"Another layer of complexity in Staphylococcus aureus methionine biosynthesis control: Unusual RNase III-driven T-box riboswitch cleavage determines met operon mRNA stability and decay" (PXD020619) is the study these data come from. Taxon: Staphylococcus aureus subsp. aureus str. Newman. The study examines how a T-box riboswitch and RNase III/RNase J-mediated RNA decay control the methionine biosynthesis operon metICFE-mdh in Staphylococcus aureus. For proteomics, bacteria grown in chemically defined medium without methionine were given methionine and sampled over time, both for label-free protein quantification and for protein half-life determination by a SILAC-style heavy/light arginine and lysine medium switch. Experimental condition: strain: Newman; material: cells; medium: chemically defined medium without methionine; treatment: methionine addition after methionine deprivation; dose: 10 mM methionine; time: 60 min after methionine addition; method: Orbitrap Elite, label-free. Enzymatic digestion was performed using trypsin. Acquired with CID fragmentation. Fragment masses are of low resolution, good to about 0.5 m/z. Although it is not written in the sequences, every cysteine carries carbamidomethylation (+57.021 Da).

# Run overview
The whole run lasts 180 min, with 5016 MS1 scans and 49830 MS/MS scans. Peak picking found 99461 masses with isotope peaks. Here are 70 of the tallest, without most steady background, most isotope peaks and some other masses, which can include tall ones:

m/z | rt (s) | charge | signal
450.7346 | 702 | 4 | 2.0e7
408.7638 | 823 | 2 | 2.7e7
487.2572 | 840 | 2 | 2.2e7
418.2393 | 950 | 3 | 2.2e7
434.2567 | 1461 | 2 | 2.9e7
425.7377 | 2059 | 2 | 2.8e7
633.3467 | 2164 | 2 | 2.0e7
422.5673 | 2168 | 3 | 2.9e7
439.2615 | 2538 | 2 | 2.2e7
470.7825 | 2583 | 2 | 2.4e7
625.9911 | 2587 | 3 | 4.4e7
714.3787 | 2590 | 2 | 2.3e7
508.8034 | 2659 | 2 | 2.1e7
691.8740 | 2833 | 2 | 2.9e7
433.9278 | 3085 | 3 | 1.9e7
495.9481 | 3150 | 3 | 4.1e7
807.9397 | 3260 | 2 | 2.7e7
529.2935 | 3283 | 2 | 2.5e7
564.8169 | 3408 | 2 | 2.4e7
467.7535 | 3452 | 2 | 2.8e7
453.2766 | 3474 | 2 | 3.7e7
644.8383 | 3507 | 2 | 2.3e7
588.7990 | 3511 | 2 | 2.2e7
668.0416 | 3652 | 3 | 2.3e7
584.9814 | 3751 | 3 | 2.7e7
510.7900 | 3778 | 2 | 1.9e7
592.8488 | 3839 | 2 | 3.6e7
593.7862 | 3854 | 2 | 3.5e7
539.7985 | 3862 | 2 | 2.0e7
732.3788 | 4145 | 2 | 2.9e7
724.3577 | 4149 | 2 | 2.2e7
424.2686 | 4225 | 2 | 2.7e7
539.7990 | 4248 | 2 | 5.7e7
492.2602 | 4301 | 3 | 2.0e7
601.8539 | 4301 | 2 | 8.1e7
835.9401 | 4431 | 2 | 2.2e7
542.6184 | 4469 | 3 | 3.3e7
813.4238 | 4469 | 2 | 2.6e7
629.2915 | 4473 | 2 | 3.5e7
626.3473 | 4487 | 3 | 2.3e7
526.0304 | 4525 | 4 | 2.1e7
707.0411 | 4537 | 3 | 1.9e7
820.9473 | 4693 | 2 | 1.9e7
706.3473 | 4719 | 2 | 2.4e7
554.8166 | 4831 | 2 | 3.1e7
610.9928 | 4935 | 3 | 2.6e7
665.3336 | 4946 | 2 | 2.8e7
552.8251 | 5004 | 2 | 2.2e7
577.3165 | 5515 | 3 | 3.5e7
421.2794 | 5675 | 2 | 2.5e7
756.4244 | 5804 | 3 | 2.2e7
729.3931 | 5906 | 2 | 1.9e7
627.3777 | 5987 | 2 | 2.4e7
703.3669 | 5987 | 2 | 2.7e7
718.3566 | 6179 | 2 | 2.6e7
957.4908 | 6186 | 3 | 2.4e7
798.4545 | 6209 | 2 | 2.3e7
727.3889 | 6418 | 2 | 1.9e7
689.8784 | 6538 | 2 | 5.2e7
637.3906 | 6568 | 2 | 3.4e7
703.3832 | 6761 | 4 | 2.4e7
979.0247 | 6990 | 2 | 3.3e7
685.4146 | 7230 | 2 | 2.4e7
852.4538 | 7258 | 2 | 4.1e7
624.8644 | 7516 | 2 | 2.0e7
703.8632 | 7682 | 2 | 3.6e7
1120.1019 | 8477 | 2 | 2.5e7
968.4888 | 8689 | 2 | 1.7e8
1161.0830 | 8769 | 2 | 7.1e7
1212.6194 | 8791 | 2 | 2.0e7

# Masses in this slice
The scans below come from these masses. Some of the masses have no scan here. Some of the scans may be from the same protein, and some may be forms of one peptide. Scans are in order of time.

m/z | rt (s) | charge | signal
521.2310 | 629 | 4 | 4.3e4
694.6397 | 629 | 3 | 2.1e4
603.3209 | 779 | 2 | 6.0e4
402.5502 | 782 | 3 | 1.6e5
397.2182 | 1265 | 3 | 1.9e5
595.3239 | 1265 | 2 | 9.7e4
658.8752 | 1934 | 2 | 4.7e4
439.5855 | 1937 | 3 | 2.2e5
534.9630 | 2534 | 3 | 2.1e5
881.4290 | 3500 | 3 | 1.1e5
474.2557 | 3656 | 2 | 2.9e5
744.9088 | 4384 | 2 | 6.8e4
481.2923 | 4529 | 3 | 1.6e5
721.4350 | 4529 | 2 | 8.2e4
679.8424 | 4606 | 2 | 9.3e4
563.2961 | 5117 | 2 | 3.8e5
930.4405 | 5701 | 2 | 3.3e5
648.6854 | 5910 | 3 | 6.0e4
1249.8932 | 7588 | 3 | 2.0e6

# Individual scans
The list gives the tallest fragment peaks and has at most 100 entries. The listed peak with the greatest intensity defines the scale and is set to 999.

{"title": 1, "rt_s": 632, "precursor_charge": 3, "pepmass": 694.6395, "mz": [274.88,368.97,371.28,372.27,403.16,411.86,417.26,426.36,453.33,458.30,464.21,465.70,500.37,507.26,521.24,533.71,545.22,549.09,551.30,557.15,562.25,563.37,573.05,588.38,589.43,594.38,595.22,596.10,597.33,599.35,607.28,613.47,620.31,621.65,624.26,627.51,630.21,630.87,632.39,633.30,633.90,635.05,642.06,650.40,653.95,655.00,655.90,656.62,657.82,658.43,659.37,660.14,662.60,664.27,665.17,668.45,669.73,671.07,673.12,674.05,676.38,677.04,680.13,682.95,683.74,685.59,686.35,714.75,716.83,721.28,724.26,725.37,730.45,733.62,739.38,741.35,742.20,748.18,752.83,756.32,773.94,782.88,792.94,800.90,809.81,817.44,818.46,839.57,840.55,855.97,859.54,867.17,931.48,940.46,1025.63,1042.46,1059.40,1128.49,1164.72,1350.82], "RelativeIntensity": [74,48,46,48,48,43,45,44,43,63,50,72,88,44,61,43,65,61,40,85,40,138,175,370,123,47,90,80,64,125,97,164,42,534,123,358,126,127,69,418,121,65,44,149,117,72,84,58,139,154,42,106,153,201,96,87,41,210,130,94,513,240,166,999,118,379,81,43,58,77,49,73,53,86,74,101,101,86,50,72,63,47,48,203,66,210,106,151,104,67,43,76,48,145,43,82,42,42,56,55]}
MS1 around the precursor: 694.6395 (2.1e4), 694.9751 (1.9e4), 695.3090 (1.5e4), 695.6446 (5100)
Ion assignments: 588.38: y5 | 725.37: y6 +H | 839.57: y7 +N | 940.46: y8 +T | 1128.49: y10 +ST | 633.30: y11++ +H | 741.35: y13++ +TD | 867.17: y15++ +NH | 627.51: y16+++ +F | 464.21: b4 | 817.44: b7 +HTD | 748.18: b13++ | 613.47: b11-H2O++ | 589.43: y5 isotope | 818.46: b7 isotope | 840.55: y7 isotope
Best match: SDFNHTDHSTTNHSQTPR
Estimated probability: 99%

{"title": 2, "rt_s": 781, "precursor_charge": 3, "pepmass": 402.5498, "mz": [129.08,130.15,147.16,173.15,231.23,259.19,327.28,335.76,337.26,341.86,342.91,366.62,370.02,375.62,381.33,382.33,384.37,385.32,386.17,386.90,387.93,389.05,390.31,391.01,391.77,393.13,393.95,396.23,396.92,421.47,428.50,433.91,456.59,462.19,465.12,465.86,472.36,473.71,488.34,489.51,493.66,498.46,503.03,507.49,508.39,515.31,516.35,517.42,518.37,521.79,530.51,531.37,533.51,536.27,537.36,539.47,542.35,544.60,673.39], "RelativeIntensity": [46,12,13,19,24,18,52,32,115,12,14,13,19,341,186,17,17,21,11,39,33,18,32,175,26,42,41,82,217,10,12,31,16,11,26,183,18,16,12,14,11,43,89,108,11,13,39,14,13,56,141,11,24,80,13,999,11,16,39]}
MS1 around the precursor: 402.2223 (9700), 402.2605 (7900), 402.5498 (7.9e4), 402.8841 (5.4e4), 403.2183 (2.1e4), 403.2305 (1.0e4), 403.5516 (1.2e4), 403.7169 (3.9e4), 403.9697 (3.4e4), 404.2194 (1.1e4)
Ion assignments: 536.27: y4 | 673.39: y5 +H | 337.26: y5++ | 386.90: y6++ +V | 465.86: y8++ +GT | 539.47: y9++ +F | 335.76: b6++ | 129.08: y1-H2O | 530.51: b9++ or y9-H2O++ | 396.92: precursor-H2O+++ | 537.36: y4 isotope
Best match: KFGTVHEM(ox)IK
Estimated probability: 99%

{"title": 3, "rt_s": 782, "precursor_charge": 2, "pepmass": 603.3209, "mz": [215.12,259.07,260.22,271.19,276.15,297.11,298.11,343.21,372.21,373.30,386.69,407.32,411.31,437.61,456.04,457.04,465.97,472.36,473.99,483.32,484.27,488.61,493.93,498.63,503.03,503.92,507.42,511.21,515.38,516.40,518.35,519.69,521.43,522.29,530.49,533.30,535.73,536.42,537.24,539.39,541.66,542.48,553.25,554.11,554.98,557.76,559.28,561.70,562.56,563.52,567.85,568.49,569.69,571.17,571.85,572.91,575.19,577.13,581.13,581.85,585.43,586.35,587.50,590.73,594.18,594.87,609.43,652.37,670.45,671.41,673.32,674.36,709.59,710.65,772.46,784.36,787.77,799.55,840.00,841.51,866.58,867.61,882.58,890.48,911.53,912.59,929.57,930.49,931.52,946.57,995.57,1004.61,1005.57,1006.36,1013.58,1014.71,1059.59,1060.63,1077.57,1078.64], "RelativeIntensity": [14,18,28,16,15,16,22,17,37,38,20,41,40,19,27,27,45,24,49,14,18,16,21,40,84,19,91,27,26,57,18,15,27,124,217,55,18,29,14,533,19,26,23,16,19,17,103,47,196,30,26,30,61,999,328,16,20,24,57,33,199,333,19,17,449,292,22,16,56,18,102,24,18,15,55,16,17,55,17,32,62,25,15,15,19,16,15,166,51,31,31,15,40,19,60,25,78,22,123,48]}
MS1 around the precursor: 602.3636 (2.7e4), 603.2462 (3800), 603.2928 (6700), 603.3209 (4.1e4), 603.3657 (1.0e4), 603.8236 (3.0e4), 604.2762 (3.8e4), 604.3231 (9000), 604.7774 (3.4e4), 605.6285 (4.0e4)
Same neutral mass as scan 2, at another charge and at about the same time. The peaks in common include that scan's y4, y5, y6++ and y9++.
Ion assignments: 260.22: y2 +IK | 407.32: y3 +M(ox) | 536.42: y4 +E | 673.32: y5 +H | 772.46: y6 +V | 386.69: y6++ | 930.49: y8 +GT | 1077.57: y9 +F | 539.39: y9++ | 533.30: b5 | 670.45: b6 +H | 799.55: b7 +E | 946.57: b8 +M(ox) | 515.38: b5-H2O | 516.40: b5-NH3 | 530.49: b9++ or y9-H2O++ | 594.18: precursor-H2O++ | 671.41: b6 isotope | 674.36: y5 isotope | 931.52: y8 isotope | 1078.64: y9 isotope
Best match: KFGTVHEM(ox)IK
Estimated probability: 99%

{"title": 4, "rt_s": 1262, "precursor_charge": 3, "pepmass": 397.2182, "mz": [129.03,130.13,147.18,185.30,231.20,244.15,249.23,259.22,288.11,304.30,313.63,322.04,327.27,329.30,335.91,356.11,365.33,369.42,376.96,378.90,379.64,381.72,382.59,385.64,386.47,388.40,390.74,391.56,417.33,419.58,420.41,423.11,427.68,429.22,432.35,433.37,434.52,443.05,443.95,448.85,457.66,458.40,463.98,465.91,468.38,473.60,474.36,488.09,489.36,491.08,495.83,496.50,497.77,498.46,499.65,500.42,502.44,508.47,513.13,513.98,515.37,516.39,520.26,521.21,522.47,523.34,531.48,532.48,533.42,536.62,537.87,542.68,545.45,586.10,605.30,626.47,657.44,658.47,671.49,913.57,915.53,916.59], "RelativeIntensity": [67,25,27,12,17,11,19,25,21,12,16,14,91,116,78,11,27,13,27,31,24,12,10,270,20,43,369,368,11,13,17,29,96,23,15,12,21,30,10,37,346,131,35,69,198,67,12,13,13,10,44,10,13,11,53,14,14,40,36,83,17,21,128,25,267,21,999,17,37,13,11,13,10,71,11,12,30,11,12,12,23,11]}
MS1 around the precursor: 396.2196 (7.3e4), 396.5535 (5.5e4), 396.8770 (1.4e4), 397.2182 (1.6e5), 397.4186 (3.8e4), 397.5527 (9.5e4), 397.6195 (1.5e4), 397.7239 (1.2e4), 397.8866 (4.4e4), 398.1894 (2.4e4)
Compared with scan 3, the neutral mass is about 15.99 Da lighter. The peaks in common include that scan's b5. Shifted by that mass, divided by the ion's charge: that scan's y4 to 520.26, y5 to 657.44, y6++ to 378.90, y9++ to 531.48.
Ion assignments: 147.18: y1 +K | 520.26: y4 +EMI | 657.44: y5 +H | 329.30: y5++ | 378.90: y6++ +V | 429.22: y7++ +T | 457.66: y8++ +G | 531.48: y9++ +F | 533.42: b5 | 335.91: b6++ +H | 465.91: b8++ +EM | 259.22: b2-NH3 | 522.47: b9++ or y9-H2O++ | 521.21: y4 isotope | 658.47: y5 isotope
Best match: KFGTVHEMIK
Estimated probability: 99%

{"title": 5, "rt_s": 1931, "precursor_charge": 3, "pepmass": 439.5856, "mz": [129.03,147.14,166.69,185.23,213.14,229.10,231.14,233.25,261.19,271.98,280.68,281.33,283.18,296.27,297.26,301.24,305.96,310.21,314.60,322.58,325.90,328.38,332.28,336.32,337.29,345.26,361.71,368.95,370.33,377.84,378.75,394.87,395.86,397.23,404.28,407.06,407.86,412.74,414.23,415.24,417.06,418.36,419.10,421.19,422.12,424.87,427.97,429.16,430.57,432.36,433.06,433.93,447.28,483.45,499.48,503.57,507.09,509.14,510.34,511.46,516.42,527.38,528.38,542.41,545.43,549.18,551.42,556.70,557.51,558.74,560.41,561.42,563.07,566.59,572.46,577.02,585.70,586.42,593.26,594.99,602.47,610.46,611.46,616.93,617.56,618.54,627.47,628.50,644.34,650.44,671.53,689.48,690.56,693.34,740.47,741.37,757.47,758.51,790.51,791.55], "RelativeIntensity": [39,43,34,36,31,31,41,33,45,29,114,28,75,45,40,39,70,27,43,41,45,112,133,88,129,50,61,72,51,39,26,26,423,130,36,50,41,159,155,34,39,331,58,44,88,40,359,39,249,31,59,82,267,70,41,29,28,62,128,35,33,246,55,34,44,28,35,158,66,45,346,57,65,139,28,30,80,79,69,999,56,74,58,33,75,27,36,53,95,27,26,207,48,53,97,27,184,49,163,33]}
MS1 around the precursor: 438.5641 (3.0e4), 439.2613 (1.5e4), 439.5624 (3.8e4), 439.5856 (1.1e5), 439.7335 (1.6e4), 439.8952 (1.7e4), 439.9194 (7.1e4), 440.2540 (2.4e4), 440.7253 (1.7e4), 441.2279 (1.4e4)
Ion assignments: 147.14: y1 +K | 332.28: y3 +GK | 447.28: y4 +D | 560.41: y5 +I | 280.68: y5++ | 689.48: y6 +E | 790.51: y7 +T | 395.86: y7++ | 566.59: y10++ +DII | 594.99: y11++ +G | 301.24: b3 +KGD | 414.23: b4 +I | 527.38: b5 +I | 628.50: b6 +T | 757.47: b7 +E | 542.41: y5-H2O | 336.32: y6-H2O++ | 510.34: b5-NH3 | 740.47: b7-NH3 | 397.23: b4-NH3 or y11+++ | 433.93: precursor-H2O+++ | 415.24: b4 isotope | 511.46: b5-NH3 isotope | 528.38: b5 isotope | 561.42: y5 isotope | 690.56: y6 isotope | 741.37: b7-NH3 isotope | 758.51: b7 isotope | 791.55: y7 isotope
Best match: KGDIITEIDGKK
Estimated probability: 99%

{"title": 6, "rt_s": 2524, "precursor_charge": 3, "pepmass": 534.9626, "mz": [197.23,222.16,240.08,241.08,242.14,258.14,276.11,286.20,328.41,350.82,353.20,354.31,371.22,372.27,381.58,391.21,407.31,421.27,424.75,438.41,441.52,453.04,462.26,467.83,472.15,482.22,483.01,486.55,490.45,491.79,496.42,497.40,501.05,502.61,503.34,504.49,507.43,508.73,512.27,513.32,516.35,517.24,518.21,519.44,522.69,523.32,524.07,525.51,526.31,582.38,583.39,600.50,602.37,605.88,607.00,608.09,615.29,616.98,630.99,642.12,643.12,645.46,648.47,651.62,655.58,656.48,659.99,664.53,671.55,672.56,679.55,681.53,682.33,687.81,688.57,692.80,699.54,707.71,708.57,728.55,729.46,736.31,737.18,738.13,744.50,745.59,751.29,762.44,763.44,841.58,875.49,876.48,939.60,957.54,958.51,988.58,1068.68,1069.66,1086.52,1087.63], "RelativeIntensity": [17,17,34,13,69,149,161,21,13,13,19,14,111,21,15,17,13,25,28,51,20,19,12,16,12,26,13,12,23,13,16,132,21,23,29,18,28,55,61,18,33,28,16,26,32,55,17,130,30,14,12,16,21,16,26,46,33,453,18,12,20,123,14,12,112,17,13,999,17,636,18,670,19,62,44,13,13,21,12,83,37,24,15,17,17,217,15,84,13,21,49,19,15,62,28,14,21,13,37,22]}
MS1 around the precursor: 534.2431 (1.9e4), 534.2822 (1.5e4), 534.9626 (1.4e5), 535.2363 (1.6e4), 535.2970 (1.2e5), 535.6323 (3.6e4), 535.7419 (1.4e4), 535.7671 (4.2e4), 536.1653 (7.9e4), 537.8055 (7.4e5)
Ion assignments: 276.11: y2 +EK | 519.44: y4 +KD | 762.44: y6 +NE | 875.49: y7 +I | 438.41: y7++ | 616.98: y10++ +PFI | 681.53: y11++ +E | 745.59: y12++ +K | 497.40: y12+++ | 242.14: b2 +IK | 371.22: b3 +E | 615.29: b5 +PF | 728.55: b6 +I | 841.58: b7 +I | 421.27: b7++ | 607.00: b10++ +NEK | 664.53: b11++ +D | 258.14: y2-H2O | 672.56: y11-H2O++ | 655.58: b11-H2O++ | 372.27: b3 isotope | 729.46: b6 isotope | 763.44: y6 isotope | 876.48: y7 isotope
Best match: IKEPFIINEKDEK
Estimated probability: 99%

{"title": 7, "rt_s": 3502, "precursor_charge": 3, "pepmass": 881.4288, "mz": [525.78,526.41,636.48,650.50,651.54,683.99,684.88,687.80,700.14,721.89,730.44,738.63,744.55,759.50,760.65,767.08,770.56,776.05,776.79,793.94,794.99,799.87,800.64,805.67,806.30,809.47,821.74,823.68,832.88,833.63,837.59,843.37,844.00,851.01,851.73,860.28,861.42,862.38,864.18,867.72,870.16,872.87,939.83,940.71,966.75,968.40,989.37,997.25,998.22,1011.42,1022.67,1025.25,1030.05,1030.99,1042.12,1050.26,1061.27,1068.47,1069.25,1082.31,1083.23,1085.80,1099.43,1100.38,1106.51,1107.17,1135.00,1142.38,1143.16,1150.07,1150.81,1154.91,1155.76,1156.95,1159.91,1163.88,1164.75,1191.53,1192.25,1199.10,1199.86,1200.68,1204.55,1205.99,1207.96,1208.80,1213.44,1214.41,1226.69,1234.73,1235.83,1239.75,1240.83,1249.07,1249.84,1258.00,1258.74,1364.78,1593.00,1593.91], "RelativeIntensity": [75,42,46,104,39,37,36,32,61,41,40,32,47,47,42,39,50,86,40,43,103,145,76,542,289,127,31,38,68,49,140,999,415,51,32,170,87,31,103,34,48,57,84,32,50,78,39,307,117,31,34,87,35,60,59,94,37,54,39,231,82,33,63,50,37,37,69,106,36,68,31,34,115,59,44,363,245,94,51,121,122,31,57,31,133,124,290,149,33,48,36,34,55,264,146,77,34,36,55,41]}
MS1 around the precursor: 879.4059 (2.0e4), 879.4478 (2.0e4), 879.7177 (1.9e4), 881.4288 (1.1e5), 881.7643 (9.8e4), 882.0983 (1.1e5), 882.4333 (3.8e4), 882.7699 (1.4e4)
Ion assignments: 650.50: y6 | 1030.05: y17++ | 1207.96: y20++ +PEE | 805.67: y20+++ | 843.37: y21+++ +I | 939.83: b15++ | 997.25: b16++ +D | 1082.31: b18++ +GI | 1163.88: b19++ +Y | 776.05: b19+++ | 1213.44: b20++ +V | 1249.07: b21++ +A | 651.54: y6 isotope
Best match: DIPEEEREQLHTDREDGIYVAK
Estimated probability: 95%

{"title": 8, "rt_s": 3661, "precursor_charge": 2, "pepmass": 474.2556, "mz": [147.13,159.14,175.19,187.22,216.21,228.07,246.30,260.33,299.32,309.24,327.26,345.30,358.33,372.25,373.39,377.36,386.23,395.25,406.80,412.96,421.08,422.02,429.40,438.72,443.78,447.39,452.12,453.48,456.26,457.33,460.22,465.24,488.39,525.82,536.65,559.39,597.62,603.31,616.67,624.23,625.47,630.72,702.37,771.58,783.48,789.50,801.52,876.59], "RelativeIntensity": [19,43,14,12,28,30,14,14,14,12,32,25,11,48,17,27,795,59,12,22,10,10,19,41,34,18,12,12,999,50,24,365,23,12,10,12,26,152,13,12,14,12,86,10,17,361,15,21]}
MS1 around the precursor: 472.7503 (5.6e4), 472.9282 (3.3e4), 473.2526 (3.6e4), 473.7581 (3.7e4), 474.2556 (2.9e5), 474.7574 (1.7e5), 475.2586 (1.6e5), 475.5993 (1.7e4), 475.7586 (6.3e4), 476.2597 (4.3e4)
Ion assignments: 488.39: y4 | 603.31: y5 +D | 702.37: y6 +V | 789.50: y7 +S | 395.25: y7++ | 876.59: y8 +S | 438.72: y8++ | 159.14: b2 +AS | 345.30: b4 +SV | 460.22: b5 +D | 386.23: y7-H2O++ | 228.07: b3-H2O | 327.26: b4-H2O | 465.24: precursor-H2O++
Best match: ASSVDDLLK
Estimated probability: 99%

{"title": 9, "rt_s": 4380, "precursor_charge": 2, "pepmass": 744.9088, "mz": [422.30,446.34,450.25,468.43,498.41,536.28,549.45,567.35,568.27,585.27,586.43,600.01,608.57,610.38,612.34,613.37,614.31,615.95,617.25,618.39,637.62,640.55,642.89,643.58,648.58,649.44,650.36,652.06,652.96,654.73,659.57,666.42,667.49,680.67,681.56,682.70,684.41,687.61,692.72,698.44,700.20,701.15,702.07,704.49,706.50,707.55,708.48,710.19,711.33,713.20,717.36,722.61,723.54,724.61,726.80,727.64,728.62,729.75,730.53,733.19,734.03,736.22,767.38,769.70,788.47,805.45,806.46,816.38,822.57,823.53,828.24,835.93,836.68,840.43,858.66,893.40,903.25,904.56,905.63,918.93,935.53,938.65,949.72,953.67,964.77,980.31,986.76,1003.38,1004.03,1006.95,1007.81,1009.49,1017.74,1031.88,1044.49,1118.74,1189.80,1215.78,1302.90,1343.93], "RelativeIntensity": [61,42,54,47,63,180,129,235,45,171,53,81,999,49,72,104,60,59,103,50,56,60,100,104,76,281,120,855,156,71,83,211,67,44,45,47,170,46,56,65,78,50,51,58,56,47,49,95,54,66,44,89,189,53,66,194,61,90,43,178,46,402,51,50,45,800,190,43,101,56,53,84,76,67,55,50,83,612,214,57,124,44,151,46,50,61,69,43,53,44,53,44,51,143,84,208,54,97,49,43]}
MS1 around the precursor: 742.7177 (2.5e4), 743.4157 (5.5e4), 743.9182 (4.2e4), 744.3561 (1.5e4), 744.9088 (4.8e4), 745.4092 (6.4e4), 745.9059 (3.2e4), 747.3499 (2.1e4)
Ion assignments: 422.30: y3 +M(ox)QK | 536.28: y4 +N | 649.44: y5 +I | 805.45: y7 +GV | 904.56: y8 +V | 1118.74: y10 +TI | 1215.78: y11 +P | 608.57: y11++ | 652.06: y12++ +S | 585.27: b6 | 684.41: b7 +V | 840.43: b9 +GV | 953.67: b10 +I | 788.47: y7-NH3 | 642.89: y12-H2O++ | 567.35: b6-H2O | 666.42: b7-H2O | 822.57: b9-H2O | 935.53: b10-H2O | 736.22: precursor-H2O++ | 568.27: b6-H2O isotope | 586.43: b6 isotope | 650.36: y5 isotope | 667.49: b7-H2O isotope | 806.46: y7 isotope | 823.53: b9-H2O isotope | 905.63: y8 isotope
Best match: SVSPTIVGVINM(ox)QK
Estimated probability: 99%

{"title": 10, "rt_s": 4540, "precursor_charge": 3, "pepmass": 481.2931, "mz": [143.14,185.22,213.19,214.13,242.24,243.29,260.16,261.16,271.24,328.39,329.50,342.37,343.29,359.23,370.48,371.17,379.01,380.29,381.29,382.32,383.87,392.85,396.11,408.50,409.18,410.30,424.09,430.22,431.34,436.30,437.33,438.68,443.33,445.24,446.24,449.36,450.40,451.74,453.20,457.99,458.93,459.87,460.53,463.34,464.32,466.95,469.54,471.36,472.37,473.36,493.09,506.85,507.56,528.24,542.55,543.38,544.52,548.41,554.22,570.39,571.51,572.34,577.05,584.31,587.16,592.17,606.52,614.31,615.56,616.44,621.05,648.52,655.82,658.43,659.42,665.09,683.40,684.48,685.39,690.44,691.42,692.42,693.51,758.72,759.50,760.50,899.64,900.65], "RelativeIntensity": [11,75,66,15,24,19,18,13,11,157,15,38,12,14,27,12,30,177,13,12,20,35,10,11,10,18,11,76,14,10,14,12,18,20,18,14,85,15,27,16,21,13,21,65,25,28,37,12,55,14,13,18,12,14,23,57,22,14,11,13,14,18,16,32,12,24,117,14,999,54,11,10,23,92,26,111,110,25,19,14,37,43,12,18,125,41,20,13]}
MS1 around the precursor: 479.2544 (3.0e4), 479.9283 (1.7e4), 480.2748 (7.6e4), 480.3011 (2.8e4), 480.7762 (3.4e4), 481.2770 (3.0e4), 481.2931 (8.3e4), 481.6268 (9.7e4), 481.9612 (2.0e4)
Ion assignments: 543.38: y5 | 658.43: y6 +D | 759.50: y7 +T | 615.56: y12++ | 665.09: y13++ +V | 213.19: b2 +LV | 584.31: b6 | 683.40: b7 +V | 392.85: b8++ +T | 450.40: b9++ +D | 542.55: b11++ +IA | 606.52: y12-H2O++ | 185.22: a2 | 380.29: b4-H2O or y7++ | 544.52: y5 isotope | 659.42: y6 isotope | 684.48: b7 isotope | 760.50: y7 isotope
Best match: LVGKDAVTDIAVLK
Estimated probability: 99%

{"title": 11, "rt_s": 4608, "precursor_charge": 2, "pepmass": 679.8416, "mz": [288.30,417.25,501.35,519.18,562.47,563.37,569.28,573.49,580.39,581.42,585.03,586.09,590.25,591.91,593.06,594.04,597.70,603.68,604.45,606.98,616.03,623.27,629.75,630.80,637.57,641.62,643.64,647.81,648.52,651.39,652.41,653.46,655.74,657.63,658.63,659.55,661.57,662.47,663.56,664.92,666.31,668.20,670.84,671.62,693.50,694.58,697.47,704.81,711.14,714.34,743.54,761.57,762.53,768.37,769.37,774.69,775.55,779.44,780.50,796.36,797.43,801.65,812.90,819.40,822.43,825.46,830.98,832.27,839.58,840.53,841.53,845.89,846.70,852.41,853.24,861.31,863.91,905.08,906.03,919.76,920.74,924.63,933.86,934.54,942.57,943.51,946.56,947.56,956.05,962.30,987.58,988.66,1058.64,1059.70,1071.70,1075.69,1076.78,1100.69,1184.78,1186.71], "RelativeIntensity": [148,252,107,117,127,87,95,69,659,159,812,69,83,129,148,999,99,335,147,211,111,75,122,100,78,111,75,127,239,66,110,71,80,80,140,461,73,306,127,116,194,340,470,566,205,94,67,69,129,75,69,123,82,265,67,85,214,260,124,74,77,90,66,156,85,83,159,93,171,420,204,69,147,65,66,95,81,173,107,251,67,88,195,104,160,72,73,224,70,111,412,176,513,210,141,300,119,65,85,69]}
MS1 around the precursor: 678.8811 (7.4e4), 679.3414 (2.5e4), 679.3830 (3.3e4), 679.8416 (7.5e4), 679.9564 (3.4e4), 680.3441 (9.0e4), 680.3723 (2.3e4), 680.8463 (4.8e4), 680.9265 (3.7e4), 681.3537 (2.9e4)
Ion assignments: 288.30: y2 +LR | 417.25: y3 +E | 580.39: y4 +Y | 693.50: y5 +I | 840.53: y6 +F | 987.58: y7 +M(ox) | 1058.64: y8 +A | 1186.71: y9 +Q | 594.04: y9++ | 666.31: b6 | 779.44: b7 +I | 942.57: b8 +Y | 1071.70: b9 +E | 1184.78: b10 +L | 501.35: b5-H2O | 670.84: precursor-H2O++ | 581.42: y4 isotope | 694.58: y5 isotope | 780.50: b7 isotope | 841.53: y6 isotope | 943.51: b8 isotope | 988.66: y7 isotope | 1059.70: y8 isotope
Best match: TAQAM(ox)FIYELR
Estimated probability: 50%
Next best: TAQAM(ox)FIYEIR [50%]

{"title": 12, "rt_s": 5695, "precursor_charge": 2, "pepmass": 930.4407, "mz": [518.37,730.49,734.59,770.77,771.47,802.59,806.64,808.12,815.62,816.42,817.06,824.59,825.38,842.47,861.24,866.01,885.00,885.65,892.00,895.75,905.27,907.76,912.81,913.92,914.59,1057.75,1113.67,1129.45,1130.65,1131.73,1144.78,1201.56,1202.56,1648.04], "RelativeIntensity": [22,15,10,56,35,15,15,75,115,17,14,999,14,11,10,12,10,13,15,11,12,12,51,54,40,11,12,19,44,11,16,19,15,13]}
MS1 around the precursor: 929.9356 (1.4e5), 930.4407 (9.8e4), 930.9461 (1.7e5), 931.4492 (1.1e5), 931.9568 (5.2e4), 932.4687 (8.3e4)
Ion assignments: no assignments
Best match: no reliable match

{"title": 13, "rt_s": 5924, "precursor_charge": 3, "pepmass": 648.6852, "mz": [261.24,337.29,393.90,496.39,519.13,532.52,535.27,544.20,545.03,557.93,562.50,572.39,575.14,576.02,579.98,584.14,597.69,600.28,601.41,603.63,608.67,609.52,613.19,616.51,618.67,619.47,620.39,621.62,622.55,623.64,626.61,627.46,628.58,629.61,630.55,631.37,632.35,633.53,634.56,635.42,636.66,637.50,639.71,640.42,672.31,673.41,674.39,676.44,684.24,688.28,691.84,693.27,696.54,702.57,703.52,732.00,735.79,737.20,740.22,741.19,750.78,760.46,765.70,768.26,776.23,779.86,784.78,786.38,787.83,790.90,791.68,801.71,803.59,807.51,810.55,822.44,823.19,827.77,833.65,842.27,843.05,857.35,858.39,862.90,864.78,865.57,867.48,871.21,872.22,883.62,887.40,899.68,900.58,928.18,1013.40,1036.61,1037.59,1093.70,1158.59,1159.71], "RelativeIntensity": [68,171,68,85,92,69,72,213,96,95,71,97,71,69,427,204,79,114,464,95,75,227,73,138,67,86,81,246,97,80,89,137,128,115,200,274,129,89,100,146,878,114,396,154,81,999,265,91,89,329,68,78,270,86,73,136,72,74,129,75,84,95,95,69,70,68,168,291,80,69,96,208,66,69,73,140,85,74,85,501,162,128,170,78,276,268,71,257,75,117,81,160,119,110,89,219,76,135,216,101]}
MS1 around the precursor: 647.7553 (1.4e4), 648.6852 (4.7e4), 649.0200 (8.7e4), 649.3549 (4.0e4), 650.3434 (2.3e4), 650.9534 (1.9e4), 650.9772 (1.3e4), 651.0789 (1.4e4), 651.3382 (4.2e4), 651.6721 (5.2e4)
Ion assignments: 673.41: y6 | 337.29: y6++ | 786.38: y7 +I | 393.90: y7++ | 857.35: y8 +A | 616.51: y12++ | 883.62: b9 | 544.20: b11++ +GF | 1158.59: b12 +A | 579.98: b12++ | 636.66: b13++ +I | 899.68: b18++ | 535.27: b11-H2O++ | 674.39: y6 isotope | 1159.71: b12 isotope
Best match: IAATQVEGIGFAIPSNEVK
Estimated probability: 90%

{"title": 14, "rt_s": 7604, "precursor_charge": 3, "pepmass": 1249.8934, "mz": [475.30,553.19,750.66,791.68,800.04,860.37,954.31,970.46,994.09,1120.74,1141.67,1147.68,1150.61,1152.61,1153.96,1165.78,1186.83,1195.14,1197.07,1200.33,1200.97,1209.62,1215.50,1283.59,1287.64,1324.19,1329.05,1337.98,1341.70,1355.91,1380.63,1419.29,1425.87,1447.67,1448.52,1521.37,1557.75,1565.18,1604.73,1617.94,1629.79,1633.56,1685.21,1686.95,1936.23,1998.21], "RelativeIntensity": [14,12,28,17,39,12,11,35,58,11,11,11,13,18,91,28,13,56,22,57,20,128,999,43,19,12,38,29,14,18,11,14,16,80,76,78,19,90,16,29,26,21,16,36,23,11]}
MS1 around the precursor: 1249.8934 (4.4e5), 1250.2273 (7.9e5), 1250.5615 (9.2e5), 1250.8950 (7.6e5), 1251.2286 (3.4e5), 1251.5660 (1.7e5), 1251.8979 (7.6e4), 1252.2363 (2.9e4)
Ion assignments: no assignments
Best match: no reliable match

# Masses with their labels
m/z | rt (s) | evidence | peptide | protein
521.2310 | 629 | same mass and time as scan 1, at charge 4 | SDFNHTDHSTTNHSQTPR | Serine protease HtrA-like (A0A0H3K902)
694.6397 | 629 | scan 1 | SDFNHTDHSTTNHSQTPR | Serine protease HtrA-like (A0A0H3K902)
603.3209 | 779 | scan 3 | KFGTVHEM(ox)IK | Serine protease HtrA-like (A0A0H3K902)
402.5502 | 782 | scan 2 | KFGTVHEM(ox)IK | Serine protease HtrA-like (A0A0H3K902)
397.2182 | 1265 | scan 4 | KFGTVHEMIK | Serine protease HtrA-like (A0A0H3K902)
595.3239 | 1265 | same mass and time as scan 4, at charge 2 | KFGTVHEMIK | Serine protease HtrA-like (A0A0H3K902)
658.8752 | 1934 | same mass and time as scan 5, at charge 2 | KGDIITEIDGKK | Serine protease HtrA-like (A0A0H3K902)
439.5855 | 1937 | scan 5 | KGDIITEIDGKK | Serine protease HtrA-like (A0A0H3K902)
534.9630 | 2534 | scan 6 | IKEPFIINEKDEK | DUF5067 domain-containing protein (A0A0H3K6U8)
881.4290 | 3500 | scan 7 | DIPEEEREQLHTDREDGIYVAK | Serine protease HtrA-like (A0A0H3K902)
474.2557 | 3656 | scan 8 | ASSVDDLLK | Serine protease HtrA-like (A0A0H3K902)
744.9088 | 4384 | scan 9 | SVSPTIVGVINM(ox)QK | Serine protease HtrA-like (A0A0H3K902)
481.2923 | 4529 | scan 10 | LVGKDAVTDIAVLK | Serine protease HtrA-like (A0A0H3K902)
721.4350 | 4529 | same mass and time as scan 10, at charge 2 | LVGKDAVTDIAVLK | Serine protease HtrA-like (A0A0H3K902)
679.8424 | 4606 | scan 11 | TAQAM(ox)FIYELR (I or L uncertain) | DUF5067 domain-containing protein (A0A0H3K6U8)
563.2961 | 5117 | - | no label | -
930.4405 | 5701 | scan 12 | no label | -
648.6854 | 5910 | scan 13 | IAATQVEGIGFAIPSNEVK | Serine protease HtrA-like (A0A0H3K902)
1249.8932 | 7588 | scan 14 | no label | -

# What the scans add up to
- Scans 1, 2, 3, 4, 5, 7, 8, 9, 10 and 13: 8 peptides of Serine protease HtrA-like (NWMN_1621, A0A0H3K902). These scans cover residues 2-19, 81-113, 166-179, 274-292, 318-339 and 348-359 of its 424 residues.
- Scans 6 and 11: 2 peptides of DUF5067 domain-containing protein (NWMN_0753, A0A0H3K6U8). These scans cover residues 73-85 and 154-164 of its 242 residues.